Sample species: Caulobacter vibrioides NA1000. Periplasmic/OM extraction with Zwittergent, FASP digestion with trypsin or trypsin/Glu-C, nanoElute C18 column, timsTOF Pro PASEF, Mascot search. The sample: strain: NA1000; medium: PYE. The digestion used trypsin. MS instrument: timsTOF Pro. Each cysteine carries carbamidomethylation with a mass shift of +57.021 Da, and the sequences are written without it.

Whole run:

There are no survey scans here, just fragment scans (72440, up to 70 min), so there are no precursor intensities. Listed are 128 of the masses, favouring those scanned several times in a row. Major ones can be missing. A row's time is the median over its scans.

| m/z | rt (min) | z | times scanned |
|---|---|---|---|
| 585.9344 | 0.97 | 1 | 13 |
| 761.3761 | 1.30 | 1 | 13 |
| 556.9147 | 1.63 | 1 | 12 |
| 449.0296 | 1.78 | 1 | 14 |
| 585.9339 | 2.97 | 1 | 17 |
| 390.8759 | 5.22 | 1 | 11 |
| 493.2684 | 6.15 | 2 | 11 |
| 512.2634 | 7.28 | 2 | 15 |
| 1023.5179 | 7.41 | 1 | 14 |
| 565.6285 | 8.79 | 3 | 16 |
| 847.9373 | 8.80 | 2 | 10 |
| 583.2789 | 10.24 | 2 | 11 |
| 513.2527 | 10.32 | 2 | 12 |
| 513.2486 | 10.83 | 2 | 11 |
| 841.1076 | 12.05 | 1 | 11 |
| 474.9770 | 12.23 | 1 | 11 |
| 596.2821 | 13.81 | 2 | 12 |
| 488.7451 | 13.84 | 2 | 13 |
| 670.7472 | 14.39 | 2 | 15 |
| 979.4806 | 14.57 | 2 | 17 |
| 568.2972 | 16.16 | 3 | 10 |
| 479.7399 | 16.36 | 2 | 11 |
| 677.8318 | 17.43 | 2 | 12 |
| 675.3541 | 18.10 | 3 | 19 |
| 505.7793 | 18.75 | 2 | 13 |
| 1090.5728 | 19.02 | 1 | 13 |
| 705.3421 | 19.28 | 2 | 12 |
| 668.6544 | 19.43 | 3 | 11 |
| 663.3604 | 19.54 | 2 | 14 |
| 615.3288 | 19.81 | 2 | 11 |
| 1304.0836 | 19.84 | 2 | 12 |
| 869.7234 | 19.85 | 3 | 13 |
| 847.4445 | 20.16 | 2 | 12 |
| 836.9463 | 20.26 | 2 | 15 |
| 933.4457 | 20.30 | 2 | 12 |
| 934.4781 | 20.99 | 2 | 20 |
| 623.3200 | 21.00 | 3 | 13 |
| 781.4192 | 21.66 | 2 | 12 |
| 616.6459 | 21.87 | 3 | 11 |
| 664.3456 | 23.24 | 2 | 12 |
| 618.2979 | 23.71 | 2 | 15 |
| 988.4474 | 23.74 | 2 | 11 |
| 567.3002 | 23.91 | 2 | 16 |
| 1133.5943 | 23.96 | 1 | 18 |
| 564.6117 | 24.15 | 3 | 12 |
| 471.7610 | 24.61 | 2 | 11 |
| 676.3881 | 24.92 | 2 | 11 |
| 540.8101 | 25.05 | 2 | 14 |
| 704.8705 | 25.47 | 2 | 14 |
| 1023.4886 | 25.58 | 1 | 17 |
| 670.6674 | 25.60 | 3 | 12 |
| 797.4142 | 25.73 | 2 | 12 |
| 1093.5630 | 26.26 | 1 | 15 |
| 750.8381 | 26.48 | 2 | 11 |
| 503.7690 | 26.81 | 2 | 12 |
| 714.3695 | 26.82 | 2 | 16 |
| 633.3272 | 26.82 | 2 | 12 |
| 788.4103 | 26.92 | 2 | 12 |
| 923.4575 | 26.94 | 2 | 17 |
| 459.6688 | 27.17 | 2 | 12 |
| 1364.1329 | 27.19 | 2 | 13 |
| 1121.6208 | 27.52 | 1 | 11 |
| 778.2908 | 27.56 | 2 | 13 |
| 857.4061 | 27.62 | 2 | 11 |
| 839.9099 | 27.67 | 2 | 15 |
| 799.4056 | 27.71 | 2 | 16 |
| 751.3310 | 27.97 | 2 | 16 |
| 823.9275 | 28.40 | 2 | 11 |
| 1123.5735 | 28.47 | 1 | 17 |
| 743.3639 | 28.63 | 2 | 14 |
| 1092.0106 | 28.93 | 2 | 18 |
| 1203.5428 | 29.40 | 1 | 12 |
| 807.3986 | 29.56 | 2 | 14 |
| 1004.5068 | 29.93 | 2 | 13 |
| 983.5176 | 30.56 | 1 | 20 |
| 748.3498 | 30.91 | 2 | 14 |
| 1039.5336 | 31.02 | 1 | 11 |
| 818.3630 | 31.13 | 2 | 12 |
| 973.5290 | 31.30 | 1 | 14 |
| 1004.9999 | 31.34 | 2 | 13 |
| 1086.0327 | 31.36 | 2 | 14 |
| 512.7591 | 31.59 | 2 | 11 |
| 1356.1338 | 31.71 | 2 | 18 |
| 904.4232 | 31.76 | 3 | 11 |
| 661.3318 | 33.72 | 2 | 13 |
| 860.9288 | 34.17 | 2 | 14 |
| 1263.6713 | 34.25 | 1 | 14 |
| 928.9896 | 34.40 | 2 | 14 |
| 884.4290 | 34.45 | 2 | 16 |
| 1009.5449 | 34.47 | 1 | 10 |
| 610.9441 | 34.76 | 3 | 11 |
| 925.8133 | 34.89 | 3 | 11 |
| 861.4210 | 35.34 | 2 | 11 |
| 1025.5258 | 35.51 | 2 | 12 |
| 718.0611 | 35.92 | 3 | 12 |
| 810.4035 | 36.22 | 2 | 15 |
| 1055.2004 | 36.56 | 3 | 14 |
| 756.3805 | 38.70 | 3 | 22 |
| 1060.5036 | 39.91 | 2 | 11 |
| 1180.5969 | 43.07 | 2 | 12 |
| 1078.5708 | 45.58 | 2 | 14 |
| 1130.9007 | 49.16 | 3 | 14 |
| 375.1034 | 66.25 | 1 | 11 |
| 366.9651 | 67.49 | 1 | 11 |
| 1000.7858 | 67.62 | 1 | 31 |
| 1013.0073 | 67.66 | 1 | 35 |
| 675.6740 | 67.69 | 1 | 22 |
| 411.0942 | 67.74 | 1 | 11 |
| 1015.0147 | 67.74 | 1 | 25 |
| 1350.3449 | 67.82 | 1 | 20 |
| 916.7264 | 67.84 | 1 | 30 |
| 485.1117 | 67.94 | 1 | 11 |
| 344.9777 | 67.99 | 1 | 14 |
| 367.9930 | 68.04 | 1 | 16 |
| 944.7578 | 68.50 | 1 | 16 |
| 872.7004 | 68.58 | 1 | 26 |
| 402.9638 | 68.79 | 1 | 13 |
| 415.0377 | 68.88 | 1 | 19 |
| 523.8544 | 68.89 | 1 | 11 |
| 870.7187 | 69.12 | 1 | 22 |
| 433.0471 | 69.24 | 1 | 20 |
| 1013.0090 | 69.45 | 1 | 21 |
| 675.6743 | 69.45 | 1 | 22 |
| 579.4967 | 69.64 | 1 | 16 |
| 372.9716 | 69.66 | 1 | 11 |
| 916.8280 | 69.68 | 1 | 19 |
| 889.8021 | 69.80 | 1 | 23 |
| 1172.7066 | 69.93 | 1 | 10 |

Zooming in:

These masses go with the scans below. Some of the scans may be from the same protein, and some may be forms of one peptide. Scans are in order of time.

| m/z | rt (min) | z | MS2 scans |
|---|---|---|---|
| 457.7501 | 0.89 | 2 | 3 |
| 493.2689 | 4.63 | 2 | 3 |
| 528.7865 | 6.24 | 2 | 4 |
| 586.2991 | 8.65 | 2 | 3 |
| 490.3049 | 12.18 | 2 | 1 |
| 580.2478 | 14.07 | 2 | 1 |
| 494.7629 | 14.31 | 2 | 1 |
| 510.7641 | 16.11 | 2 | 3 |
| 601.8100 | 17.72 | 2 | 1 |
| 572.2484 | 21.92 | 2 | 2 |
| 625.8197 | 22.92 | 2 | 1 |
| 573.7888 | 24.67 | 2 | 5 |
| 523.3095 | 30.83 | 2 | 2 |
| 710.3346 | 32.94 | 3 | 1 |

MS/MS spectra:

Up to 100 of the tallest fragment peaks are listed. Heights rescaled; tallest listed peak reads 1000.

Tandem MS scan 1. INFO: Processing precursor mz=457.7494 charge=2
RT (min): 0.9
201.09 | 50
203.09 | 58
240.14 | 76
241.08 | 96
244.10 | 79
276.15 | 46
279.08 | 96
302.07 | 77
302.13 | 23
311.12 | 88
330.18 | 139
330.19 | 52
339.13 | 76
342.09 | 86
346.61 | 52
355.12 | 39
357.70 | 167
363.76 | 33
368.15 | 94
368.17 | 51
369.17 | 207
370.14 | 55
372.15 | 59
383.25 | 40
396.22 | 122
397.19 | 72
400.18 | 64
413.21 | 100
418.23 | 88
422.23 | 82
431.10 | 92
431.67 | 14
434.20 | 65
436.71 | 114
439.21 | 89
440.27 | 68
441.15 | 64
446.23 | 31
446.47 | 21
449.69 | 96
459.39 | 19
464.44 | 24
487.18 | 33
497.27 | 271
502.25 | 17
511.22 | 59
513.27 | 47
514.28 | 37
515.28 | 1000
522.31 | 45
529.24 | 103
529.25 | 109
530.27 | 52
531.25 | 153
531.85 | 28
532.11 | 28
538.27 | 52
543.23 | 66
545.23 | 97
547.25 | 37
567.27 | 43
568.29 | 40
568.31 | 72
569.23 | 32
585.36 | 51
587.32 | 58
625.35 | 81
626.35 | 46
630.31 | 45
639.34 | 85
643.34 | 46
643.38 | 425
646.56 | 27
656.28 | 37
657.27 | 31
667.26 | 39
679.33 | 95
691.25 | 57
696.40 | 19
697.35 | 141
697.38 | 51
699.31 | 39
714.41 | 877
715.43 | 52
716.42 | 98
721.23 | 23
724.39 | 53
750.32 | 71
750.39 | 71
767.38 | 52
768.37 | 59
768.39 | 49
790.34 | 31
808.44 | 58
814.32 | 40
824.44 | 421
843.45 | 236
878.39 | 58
Suggested sequence: AEAKPAAEK
P(correct): 99%
Fragment matches:
m/z 276.15: y2 +EK
m/z 418.23: y4 +AA
m/z 515.28: y5 +P
m/z 643.38: y6 +K
m/z 714.41: y7 +A
m/z 357.70: y7^2
m/z 843.45: y8 +E
m/z 422.23: y8^2
m/z 497.27: b5
m/z 568.31: b6 +A
m/z 639.34: b7 +A
m/z 768.39: b8 +E
m/z 626.35: y6-NH3
m/z 696.40: y7-H2O
m/z 697.38: y7-NH3
m/z 240.14: b5-H2O^2
m/z 750.39: b8-H2O
m/z 369.17: internal-PAAE

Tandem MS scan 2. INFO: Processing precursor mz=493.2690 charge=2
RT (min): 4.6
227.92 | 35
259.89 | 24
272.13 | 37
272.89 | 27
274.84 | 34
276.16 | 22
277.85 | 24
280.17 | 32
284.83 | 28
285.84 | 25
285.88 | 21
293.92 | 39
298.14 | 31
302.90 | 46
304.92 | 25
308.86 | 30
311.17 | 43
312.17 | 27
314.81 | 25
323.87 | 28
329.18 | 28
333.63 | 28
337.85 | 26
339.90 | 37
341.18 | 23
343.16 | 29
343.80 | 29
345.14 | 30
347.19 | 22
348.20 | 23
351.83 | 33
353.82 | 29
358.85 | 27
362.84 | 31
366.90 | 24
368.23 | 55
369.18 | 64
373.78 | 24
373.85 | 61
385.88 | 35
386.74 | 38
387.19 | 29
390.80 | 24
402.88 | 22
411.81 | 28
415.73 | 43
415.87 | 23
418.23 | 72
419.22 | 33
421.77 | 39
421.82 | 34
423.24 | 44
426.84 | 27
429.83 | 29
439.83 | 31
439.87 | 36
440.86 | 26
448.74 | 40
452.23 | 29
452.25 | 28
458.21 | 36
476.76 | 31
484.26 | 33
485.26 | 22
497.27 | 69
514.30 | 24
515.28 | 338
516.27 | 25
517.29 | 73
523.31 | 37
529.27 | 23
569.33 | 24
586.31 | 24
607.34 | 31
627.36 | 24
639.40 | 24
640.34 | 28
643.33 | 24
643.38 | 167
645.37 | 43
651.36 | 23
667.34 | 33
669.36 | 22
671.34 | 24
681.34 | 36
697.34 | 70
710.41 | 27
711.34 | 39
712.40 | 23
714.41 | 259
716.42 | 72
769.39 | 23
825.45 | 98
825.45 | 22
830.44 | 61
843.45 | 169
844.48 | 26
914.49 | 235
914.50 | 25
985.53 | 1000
Against scan 1, the neutral mass is about 71.04 Da heavier. The peaks in common include scan 1's y2, y4, y5, y6, y7 and y8.
Suggested sequence: AAEAKPAAEK
P(correct): 99%
Fragment matches:
m/z 276.16: y2 +EK
m/z 347.19: y3 +A
m/z 418.23: y4 +A
m/z 515.28: y5 +P
m/z 643.38: y6 +K
m/z 714.41: y7 +A
m/z 843.45: y8 +E
m/z 914.50: y9 +A
m/z 272.13: b3 +AAE
m/z 343.16: b4 +A
m/z 329.18: y3-H2O
m/z 497.27: y5-H2O
m/z 825.45: y8-H2O
m/z 448.74: y9-H2O^2
m/z 311.17: b7-H2O^2
m/z 484.26: parent-H2O^2
m/z 985.53: parent
m/z 368.23: internal-AKPA
m/z 369.18: internal-PAAE

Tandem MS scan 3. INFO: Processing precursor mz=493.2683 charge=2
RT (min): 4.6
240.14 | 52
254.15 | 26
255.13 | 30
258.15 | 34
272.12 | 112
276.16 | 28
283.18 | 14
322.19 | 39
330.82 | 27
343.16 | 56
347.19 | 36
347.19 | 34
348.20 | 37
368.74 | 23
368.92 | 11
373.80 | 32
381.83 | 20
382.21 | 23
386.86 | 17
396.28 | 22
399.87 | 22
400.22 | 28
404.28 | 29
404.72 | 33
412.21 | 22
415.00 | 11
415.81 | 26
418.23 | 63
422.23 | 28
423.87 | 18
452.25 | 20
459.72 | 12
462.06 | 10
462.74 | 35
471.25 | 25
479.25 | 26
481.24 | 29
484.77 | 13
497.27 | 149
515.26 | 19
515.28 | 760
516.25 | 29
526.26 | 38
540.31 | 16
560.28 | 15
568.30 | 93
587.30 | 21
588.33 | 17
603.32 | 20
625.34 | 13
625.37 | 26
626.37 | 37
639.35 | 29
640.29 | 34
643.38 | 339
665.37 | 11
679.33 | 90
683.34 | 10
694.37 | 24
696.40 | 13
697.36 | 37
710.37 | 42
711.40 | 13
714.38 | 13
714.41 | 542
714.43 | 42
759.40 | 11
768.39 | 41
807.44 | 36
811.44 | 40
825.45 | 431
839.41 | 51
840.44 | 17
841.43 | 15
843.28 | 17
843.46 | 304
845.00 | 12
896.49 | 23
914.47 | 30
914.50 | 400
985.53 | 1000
The same precursor as scan 2 and at about the same time. Recurring here: scan 2's y2, y3, y4, y5, y6, y7, y8 and y9.
Suggested sequence: AAEAKPAAEK
P(correct): 99%
Fragment matches:
m/z 276.16: y2 +EK
m/z 347.19: y3 +A
m/z 418.23: y4 +A
m/z 515.28: y5 +P
m/z 258.15: y5^2
m/z 643.38: y6 +K
m/z 322.19: y6^2
m/z 714.41: y7 +A
m/z 843.46: y8 +E
m/z 422.23: y8^2
m/z 914.50: y9 +A
m/z 272.12: b3 +AAE
m/z 343.16: b4 +A
m/z 471.25: b5 +K
m/z 568.30: b6 +P
m/z 639.35: b7 +A
m/z 710.37: b8 +A
m/z 839.41: b9 +E
m/z 400.22: y4-H2O
m/z 497.27: y5-H2O
m/z 625.37: y6-H2O
m/z 696.40: y7-H2O
m/z 825.45: y8-H2O
m/z 896.49: y9-H2O
m/z 347.19: b8-NH3^2
m/z 540.31: a6
m/z 985.53: parent
m/z 240.14: internal-PAA

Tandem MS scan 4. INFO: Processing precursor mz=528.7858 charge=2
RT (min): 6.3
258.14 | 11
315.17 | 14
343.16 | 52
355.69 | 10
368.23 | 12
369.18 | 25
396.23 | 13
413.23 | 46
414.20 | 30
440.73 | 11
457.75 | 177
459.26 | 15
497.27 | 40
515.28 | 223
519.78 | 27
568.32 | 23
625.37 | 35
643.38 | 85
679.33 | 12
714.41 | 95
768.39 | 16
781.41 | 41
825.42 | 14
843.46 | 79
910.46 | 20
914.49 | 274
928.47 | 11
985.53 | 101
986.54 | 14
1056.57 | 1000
Relative to scan 2, the neutral mass is about 71.03 Da heavier. Recurring here: that scan's y5, y6, y7, y8 and y9. Moved by the same mass: scan 2's b3 to 343.16 (b4 here), b4 to 414.20 (b5 here).
Suggested sequence: AAAEAKPAAEK
P(correct): 99%
Fragment matches:
m/z 515.28: y5
m/z 258.14: y5^2
m/z 643.38: y6 +K
m/z 714.41: y7 +A
m/z 843.46: y8 +E
m/z 914.49: y9 +A
m/z 457.75: y9^2
m/z 985.53: y10 +A
m/z 343.16: b4
m/z 414.20: b5 +A
m/z 355.69: b8^2 +KPA
m/z 781.41: b9 +A
m/z 910.46: b10 +E
m/z 497.27: y5-H2O
m/z 625.37: y6-H2O
m/z 413.23: y8-H2O^2
m/z 519.78: parent-H2O^2
m/z 1056.57: parent
m/z 369.18: internal-PAAE

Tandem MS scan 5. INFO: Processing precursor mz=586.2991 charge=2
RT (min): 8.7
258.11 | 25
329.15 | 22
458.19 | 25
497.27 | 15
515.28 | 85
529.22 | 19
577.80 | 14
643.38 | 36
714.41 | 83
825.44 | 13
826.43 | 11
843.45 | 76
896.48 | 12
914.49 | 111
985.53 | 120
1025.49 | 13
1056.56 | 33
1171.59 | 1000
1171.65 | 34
Relative to scan 4, this peptide measures about 115.03 Da heavier. The peaks in common include that scan's y5, y6, y7, y8, y9 and y10. Shifted by that mass: scan 4's b4 to 458.19 (b5 here), b5 to 529.22 (b6 here), b10 to 1025.49 (b11 here).
Suggested sequence: DAAAEAKPAAEK
P(correct): 99%
Fragment matches:
m/z 515.28: y5
m/z 643.38: y6 +K
m/z 714.41: y7 +A
m/z 843.45: y8 +E
m/z 914.49: y9 +A
m/z 985.53: y10 +A
m/z 1056.56: y11 +A
m/z 258.11: b3 +DAA
m/z 329.15: b4 +A
m/z 458.19: b5 +E
m/z 529.22: b6 +A
m/z 1025.49: b11
m/z 497.27: y5-H2O
m/z 825.44: y8-H2O
m/z 826.43: y8-NH3
m/z 896.48: y9-H2O
m/z 1171.59: parent

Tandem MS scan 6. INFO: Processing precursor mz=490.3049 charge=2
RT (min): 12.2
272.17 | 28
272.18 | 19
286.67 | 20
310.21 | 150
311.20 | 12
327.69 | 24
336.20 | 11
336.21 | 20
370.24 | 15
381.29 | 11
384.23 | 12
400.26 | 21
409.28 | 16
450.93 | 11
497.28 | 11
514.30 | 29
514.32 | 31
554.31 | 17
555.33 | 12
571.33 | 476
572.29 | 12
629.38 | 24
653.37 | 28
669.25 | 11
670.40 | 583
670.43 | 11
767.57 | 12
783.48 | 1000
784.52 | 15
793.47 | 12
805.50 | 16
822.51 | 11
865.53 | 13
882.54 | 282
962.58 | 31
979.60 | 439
Suggested sequence: PVLVGNKPR
P(correct): 99%
Fragment matches:
m/z 272.17: y2 +PR
m/z 400.26: y3 +K
m/z 514.30: y4 +N
m/z 571.33: y5 +G
m/z 670.40: y6 +V
m/z 783.48: y7 +L
m/z 882.54: y8 +V
m/z 310.21: b3 +PVL
m/z 409.28: b4 +V
m/z 805.50: b8
m/z 497.28: y4-NH3
m/z 554.31: y5-NH3
m/z 653.37: y6-NH3
m/z 865.53: y8-NH3
m/z 381.29: a4
m/z 979.60: parent

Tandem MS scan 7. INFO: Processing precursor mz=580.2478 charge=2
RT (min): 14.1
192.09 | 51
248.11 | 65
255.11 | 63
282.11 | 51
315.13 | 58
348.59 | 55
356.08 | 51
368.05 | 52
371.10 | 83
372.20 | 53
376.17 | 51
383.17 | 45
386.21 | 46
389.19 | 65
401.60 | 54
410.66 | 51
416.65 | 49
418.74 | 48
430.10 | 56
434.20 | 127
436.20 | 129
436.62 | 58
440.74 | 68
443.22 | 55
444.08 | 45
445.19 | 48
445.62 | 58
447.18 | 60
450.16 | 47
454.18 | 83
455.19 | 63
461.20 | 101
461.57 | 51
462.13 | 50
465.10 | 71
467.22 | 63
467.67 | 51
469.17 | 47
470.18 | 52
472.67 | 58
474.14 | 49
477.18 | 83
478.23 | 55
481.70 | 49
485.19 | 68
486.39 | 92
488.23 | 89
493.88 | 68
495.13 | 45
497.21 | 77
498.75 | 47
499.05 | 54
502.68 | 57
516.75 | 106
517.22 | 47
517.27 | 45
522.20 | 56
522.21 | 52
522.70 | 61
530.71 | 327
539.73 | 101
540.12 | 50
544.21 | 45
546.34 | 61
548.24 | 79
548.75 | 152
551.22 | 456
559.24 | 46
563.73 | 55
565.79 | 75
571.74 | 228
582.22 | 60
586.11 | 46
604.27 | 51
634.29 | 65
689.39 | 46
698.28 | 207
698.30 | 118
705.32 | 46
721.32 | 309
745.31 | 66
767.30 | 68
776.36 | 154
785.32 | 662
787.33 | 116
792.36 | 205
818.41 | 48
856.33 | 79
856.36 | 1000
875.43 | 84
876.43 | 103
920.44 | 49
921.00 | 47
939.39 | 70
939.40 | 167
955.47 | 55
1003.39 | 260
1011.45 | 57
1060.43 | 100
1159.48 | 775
Suggested sequence: VGM[Oxidation]ASFDM[Oxidation]NR
P(correct): 99%
Fragment matches:
m/z 436.20: y3 +M[Oxidation]NR
m/z 551.22: y4 +D
m/z 698.30: y5 +F
m/z 785.32: y6 +S
m/z 856.36: y7 +A
m/z 1003.39: y8 +M[Oxidation]
m/z 1060.43: y9 +G
m/z 530.71: y9^2
m/z 372.20: y3-CH4SO
m/z 634.29: y5-CH4SO
m/z 721.32: y6-CH4SO
m/z 767.30: y6-H2O
m/z 939.40: y8-CH4SO
m/z 522.20: y9-NH3^2
m/z 548.24: parent-CH4SO^2
m/z 571.74: parent-NH3^2
m/z 1159.48: parent
m/z 522.70: y9-NH3^2+i

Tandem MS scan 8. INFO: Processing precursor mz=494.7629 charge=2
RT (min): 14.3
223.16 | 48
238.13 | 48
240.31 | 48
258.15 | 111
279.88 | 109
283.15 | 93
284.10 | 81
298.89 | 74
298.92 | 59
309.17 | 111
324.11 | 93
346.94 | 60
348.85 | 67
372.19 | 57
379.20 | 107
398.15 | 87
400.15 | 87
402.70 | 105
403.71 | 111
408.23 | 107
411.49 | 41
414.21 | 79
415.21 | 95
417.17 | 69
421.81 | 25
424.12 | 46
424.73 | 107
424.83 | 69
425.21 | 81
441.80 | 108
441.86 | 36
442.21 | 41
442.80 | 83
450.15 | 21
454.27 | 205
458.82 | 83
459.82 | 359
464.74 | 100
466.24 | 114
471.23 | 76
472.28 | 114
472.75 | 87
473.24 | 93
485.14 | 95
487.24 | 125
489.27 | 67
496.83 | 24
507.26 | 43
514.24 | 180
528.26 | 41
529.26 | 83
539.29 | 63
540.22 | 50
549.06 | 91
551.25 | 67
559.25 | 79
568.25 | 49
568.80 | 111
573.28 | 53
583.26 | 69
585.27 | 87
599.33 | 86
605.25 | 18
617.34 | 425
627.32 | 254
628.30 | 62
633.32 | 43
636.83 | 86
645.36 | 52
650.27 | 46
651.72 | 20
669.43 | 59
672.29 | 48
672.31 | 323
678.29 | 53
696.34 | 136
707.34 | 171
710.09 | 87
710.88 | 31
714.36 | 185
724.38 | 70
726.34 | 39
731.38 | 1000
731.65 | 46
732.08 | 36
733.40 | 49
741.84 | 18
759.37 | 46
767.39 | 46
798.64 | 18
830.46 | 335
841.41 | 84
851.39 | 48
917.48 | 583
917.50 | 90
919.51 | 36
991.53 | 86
Suggested sequence: ASVNYHIGK
P(correct): 99%
Fragment matches:
m/z 454.27: y4
m/z 617.34: y5 +Y
m/z 309.17: y5^2
m/z 731.38: y6 +N
m/z 830.46: y7 +V
m/z 917.48: y8 +S
m/z 258.15: b3 +ASV
m/z 372.19: b4 +N
m/z 672.31: b6 +YH
m/z 714.36: y6-NH3
m/z 767.39: b7-H2O
m/z 414.21: internal-YHI
m/z 514.24: internal-VNYH
m/z 528.26: internal-NYHI

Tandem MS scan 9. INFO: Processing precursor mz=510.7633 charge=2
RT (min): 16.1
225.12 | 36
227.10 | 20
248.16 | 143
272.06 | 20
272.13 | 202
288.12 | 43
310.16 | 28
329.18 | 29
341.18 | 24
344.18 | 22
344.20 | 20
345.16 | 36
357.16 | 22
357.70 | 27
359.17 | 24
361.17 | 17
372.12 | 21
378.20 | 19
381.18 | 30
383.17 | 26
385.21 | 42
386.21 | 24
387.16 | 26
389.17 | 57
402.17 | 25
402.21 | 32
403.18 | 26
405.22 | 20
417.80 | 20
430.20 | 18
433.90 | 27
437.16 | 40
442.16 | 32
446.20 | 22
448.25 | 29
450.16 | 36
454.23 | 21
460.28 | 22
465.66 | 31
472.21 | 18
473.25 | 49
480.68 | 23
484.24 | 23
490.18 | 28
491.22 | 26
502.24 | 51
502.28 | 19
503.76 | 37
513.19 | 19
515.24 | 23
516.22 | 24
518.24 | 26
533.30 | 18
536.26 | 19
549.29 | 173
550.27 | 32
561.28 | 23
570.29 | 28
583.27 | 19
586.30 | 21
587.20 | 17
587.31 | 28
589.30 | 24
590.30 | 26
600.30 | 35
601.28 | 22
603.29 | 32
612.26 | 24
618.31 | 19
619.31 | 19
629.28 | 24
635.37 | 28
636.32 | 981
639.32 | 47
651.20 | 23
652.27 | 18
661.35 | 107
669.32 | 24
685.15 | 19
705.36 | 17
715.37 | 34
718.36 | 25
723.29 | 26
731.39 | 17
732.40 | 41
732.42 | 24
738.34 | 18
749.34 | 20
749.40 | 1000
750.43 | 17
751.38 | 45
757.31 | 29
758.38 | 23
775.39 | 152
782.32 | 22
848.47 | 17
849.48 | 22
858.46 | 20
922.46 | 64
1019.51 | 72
Suggested sequence: DGVISTAETK
P(correct): 99%
Fragment matches:
m/z 248.16: y2 +TK
m/z 549.29: y5 +TAE
m/z 636.32: y6 +S
m/z 749.40: y7 +I
m/z 848.47: y8 +V
m/z 272.13: b3 +DGV
m/z 385.21: b4 +I
m/z 618.31: y6-H2O
m/z 731.39: y7-H2O
m/z 454.23: b5-H2O
m/z 502.24: parent-NH3^2
m/z 389.17: internal-STAE
m/z 403.18: internal-TAET

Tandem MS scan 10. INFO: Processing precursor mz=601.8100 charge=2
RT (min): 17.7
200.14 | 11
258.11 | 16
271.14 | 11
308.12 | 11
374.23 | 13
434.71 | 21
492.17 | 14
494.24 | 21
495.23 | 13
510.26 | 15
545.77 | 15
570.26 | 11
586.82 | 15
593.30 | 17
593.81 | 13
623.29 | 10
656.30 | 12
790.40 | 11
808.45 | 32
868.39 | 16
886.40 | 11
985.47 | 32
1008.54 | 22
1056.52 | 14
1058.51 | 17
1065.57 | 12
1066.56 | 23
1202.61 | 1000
Suggested sequence: HGEAVFSTGVAK
P(correct): 90%
Fragment matches:
m/z 808.45: y8
m/z 1008.54: y10 +EA
m/z 1065.57: y11 +G
m/z 494.24: b5
m/z 886.40: b9
m/z 985.47: b10 +V
m/z 1056.52: b11 +A
m/z 200.14: y2-H2O
m/z 623.29: b6-H2O
m/z 868.39: b9-H2O
m/z 434.71: b9-H2O^2
m/z 593.30: parent-NH3^2
m/z 1202.61: parent

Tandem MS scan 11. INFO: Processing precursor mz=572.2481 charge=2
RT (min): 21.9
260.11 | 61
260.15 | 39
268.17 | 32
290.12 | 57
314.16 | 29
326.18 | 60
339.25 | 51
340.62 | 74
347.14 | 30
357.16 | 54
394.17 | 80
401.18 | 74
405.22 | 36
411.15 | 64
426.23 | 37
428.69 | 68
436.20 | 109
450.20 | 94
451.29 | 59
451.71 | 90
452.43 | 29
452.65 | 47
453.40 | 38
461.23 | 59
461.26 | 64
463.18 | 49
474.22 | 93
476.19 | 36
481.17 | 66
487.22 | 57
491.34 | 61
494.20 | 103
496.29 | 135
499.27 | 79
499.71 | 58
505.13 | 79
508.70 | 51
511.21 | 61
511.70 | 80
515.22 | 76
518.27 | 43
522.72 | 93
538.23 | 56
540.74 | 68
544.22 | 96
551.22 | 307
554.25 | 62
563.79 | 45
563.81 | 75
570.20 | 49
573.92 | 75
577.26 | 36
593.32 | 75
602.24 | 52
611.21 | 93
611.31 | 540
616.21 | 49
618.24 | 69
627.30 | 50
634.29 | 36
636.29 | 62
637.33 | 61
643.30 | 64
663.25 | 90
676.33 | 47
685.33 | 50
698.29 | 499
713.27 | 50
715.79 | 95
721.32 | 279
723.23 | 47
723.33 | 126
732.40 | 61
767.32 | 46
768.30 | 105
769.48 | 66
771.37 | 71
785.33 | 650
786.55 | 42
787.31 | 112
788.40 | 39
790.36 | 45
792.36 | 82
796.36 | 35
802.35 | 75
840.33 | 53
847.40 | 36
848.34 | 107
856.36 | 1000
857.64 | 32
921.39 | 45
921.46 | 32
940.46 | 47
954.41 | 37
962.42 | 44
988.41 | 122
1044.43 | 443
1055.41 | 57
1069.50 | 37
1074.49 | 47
Against scan 7, the neutral mass is about 16.00 Da lighter. Shared peaks include scan 7's y3, y4, y5, y6 and y7. Shifted by that mass, divided by the ion's charge: that scan's y9 to 1044.43, y9^2 to 522.72.
Suggested sequence: VGMASFDM[Oxidation]NR
P(correct): 99%
Fragment matches:
m/z 436.20: y3 +M[Oxidation]NR
m/z 551.22: y4 +D
m/z 698.29: y5 +F
m/z 785.33: y6 +S
m/z 856.36: y7 +A
m/z 428.69: y7^2
m/z 494.20: y8^2 +M
m/z 1044.43: y9 +G
m/z 522.72: y9^2
m/z 487.22: y4-CH4SO
m/z 634.29: y5-CH4SO
m/z 767.32: y6-H2O
m/z 768.30: y6-NH3
m/z 260.15: a3
m/z 260.11: internal-GMA
m/z 290.12: internal-MAS
m/z 347.14: internal-GMAS

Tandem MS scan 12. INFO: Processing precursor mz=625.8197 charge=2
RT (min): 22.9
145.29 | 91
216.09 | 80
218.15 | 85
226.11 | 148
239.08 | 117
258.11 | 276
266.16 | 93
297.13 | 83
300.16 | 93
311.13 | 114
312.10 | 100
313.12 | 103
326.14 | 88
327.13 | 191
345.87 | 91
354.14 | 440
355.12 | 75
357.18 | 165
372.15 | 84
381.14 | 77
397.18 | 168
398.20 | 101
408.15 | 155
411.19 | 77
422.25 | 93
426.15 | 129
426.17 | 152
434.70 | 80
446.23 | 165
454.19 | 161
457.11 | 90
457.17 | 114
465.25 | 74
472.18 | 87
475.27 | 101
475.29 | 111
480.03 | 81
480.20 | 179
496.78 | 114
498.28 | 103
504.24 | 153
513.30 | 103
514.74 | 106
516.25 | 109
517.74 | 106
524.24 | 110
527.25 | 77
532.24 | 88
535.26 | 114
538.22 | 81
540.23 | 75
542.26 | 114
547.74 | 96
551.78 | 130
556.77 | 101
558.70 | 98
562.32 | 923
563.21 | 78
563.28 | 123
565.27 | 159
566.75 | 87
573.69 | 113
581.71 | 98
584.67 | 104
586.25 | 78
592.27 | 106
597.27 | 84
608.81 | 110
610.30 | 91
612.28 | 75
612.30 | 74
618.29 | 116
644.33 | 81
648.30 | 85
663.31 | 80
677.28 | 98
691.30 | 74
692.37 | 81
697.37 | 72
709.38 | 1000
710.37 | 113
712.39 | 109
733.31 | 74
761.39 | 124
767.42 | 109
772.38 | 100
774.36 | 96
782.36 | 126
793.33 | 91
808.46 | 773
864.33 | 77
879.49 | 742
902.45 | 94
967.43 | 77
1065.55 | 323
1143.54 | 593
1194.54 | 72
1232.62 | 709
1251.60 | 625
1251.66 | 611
Suggested sequence: ANGEAVFSTGVAK
P(correct): 99%
Fragment matches:
m/z 475.29: y5
m/z 562.32: y6 +S
m/z 709.38: y7 +F
m/z 808.46: y8 +V
m/z 879.49: y9 +A
m/z 1065.55: y11 +GE
m/z 372.15: b4
m/z 542.26: b6 +AV
m/z 692.37: y7-NH3
m/z 354.14: b4-H2O
m/z 355.12: b4-NH3
m/z 426.15: b5-NH3
m/z 524.24: b6-H2O
m/z 258.11: internal-GEA
m/z 357.18: internal-GEAV

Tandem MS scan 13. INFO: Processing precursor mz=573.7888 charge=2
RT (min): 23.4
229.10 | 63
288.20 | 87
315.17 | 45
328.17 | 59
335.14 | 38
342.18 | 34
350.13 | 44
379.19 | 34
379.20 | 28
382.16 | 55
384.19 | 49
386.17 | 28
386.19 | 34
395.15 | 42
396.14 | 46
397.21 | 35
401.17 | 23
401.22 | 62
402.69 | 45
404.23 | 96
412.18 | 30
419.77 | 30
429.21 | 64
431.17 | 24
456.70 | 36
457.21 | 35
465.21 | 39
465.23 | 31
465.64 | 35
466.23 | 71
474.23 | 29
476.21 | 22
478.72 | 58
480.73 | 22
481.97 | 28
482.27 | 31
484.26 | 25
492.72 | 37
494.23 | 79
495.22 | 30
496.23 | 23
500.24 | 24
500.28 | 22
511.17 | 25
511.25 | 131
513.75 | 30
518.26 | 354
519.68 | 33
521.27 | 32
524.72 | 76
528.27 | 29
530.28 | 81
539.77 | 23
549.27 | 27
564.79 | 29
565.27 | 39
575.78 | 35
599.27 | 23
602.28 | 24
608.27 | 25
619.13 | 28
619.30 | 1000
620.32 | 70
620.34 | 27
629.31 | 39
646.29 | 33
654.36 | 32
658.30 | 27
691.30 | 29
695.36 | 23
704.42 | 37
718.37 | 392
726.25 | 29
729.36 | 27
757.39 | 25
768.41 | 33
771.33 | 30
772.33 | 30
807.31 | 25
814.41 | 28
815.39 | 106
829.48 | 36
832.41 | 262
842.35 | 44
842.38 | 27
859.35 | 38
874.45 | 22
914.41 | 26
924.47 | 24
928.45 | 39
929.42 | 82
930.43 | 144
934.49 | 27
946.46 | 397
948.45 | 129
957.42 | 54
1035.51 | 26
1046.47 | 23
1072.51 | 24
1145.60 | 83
Suggested sequence: SLNNVTN[Deamidated]DIR
P(correct): 90%
Fragment matches:
m/z 288.20: y2 +IR
m/z 518.26: y4 +N[Deamidated]D
m/z 619.30: y5 +T
m/z 718.37: y6 +V
m/z 832.41: y7 +N
m/z 946.46: y8 +N
m/z 530.28: y9^2 +L
m/z 315.17: b3 +SLN
m/z 429.21: b4 +N
m/z 528.27: b5 +V
m/z 629.31: b6 +T
m/z 500.24: y4-H2O
m/z 602.28: y5-NH3
m/z 814.41: y7-H2O
m/z 815.39: y7-NH3
m/z 928.45: y8-H2O
m/z 929.42: y8-NH3
m/z 465.23: y8-NH3^2
m/z 521.27: y9-H2O^2
m/z 412.18: b4-NH3
m/z 511.25: b5-NH3
m/z 842.35: b8-NH3
m/z 401.22: a4
m/z 564.79: parent-H2O^2
m/z 565.27: parent-NH3^2
m/z 342.18: internal-LNN

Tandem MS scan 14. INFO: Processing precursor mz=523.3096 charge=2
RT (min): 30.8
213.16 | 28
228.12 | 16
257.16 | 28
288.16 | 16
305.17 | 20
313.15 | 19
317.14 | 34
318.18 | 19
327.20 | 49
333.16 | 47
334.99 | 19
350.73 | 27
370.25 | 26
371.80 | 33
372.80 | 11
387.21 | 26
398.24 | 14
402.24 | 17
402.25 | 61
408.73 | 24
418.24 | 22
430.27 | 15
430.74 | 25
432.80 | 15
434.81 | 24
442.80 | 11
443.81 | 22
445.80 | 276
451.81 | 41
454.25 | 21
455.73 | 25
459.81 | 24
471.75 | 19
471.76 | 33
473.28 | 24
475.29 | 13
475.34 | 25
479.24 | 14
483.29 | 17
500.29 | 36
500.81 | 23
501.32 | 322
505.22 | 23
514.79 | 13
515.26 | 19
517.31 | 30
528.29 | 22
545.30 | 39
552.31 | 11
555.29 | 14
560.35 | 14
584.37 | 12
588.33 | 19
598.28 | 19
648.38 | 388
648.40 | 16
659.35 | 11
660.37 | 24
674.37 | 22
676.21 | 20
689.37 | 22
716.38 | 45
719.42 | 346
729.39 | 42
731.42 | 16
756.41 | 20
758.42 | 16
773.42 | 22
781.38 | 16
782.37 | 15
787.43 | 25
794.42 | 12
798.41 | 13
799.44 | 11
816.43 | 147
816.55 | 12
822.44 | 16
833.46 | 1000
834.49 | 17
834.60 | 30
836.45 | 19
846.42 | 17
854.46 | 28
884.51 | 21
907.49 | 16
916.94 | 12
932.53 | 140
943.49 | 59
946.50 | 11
Suggested sequence: LVNAFVQVR
P(correct): 99%
Fragment matches:
m/z 402.25: y3 +QVR
m/z 501.32: y4 +V
m/z 648.38: y5 +F
m/z 719.42: y6 +A
m/z 833.46: y7 +N
m/z 932.53: y8 +V
m/z 213.16: b2 +LV
m/z 327.20: b3 +N
m/z 398.24: b4 +A
m/z 545.30: b5 +F
m/z 257.16: y2-NH3
m/z 816.43: y7-NH3
m/z 408.73: y7-NH3^2
m/z 528.29: b5-NH3
m/z 854.46: b8-NH3
m/z 514.79: parent-NH3^2
m/z 333.16: internal-NAF

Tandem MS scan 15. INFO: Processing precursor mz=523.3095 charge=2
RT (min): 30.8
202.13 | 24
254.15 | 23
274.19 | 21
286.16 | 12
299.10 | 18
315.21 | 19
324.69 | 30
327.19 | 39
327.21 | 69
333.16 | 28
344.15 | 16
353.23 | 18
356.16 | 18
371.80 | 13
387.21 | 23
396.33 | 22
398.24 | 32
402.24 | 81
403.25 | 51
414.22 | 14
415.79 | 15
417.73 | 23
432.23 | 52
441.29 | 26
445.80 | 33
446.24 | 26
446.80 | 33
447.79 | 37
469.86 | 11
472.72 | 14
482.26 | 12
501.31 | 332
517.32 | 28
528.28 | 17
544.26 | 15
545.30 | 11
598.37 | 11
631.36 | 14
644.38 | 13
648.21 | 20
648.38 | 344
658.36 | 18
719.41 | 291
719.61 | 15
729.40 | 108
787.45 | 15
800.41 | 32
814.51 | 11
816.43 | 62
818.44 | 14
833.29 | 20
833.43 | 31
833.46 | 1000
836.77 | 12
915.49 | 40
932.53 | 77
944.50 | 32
The same precursor as scan 14 and at about the same time. The peaks in common include that scan's b3, b4, b5, y4, y5, y6, y7 and y8.
Suggested sequence: LVNAFVQVR
P(correct): 99%
Fragment matches:
m/z 274.19: y2 +VR
m/z 402.24: y3 +Q
m/z 501.31: y4 +V
m/z 648.38: y5 +F
m/z 324.69: y5^2
m/z 719.41: y6 +A
m/z 833.46: y7 +N
m/z 932.53: y8 +V
m/z 327.21: b3 +LVN
m/z 398.24: b4 +A
m/z 545.30: b5 +F
m/z 644.38: b6 +V
m/z 631.36: y5-NH3
m/z 816.43: y7-NH3
m/z 915.49: y8-NH3
m/z 528.28: b5-NH3
m/z 333.16: internal-NAF

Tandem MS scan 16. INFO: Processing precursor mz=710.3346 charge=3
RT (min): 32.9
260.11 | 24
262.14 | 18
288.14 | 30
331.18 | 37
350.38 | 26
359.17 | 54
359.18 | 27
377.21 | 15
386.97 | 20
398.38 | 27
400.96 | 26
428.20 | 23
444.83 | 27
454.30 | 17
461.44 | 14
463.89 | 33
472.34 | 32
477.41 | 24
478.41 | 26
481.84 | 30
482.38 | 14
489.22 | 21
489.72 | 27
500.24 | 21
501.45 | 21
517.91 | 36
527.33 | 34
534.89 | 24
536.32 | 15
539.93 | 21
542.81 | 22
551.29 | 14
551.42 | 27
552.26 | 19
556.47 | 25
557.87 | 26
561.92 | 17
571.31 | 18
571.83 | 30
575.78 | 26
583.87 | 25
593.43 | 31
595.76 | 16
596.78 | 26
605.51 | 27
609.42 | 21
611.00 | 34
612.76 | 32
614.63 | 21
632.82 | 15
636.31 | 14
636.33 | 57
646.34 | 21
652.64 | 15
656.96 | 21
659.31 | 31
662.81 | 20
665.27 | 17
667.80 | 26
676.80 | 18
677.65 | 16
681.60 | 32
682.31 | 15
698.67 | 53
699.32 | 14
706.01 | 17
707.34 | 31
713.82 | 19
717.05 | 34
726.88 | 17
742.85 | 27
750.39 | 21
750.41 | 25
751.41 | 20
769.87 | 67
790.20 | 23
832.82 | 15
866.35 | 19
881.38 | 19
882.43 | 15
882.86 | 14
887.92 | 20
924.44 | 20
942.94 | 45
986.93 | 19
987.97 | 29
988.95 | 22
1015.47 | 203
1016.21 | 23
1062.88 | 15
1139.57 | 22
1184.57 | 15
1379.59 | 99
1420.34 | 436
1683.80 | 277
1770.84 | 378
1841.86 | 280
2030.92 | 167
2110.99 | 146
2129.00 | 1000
Compared with scan 11, the neutral mass is about 985.50 Da heavier. Shifted by that mass, divided by the ion's charge: that scan's y5 to 1683.80 (y15 here), y6 to 1770.84 (y16 here), y7 to 1841.86 (y17 here), y9^2 to 1015.47 (y19^2 here).
Suggested sequence: VGMASFDMNRDGVISTAETK
P(correct): 90%
Fragment matches:
m/z 377.21: y3 +ETK
m/z 636.33: y6 +STA
m/z 1683.80: y15
m/z 1770.84: y16 +S
m/z 1841.86: y17 +A
m/z 614.63: y17^3
m/z 1015.47: y19^2 +GM
m/z 288.14: b3 +VGM
m/z 359.18: b4 +A
m/z 612.76: b11^2
m/z 428.20: b5-H2O
m/z 260.11: internal-GMA

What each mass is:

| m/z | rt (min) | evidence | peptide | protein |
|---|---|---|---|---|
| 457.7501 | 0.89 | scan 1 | AEAKPAAEK | a variant or close relative of TonB-dependent receptor (A0A0H3CB68) |
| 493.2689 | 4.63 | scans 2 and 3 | AAEAKPAAEK | a variant or close relative of TonB-dependent receptor (A0A0H3CB68) |
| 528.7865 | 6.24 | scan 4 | AAAEAKPAAEK | a variant or close relative of TonB-dependent receptor (A0A0H3CB68) |
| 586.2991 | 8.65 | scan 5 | DAAAEAKPAAEK | a variant or close relative of TonB-dependent receptor (A0A0H3CB68) |
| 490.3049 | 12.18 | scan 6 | PVLVGNKPR | a variant or close relative of TonB-dependent receptor (A0A0H3CB68) |
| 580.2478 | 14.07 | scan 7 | VGM[Oxidation]ASFDM[Oxidation]NR | a variant or close relative of TonB-dependent receptor (A0A0H3CB68) |
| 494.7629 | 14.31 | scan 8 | ASVNYHIGK | a variant or close relative of TonB-dependent receptor (A0A0H3CB68) |
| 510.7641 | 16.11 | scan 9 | DGVISTAETK | a variant or close relative of TonB-dependent receptor (A0A0H3CB68) |
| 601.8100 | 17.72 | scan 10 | HGEAVFSTGVAK | a variant or close relative of TonB-dependent receptor (A0A0H3CB68) |
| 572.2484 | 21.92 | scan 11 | VGMASFDM[Oxidation]NR | a variant or close relative of TonB-dependent receptor (A0A0H3CB68) |
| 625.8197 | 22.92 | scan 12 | ANGEAVFSTGVAK | a variant or close relative of TonB-dependent receptor (A0A0H3CB68) |
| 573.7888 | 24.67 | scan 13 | SLNNVTN[Deamidated]DIR | a variant or close relative of TonB-dependent receptor (A0A0H3CB68) |
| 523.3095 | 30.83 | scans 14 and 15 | LVNAFVQVR | a variant or close relative of TonB-dependent receptor (A0A0H3CB68) |
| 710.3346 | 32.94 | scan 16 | VGMASFDMNRDGVISTAETK | a variant or close relative of TonB-dependent receptor (A0A0H3CB68) |

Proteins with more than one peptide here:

- Scans 1, 2, 3, 4, 5, 6, 7, 8, 9, 10, 11, 12, 13, 14, 15 and 16: 13 peptides of TonB-dependent receptor (CCNA_03248, A0A0H3CB68) or of its close relatives.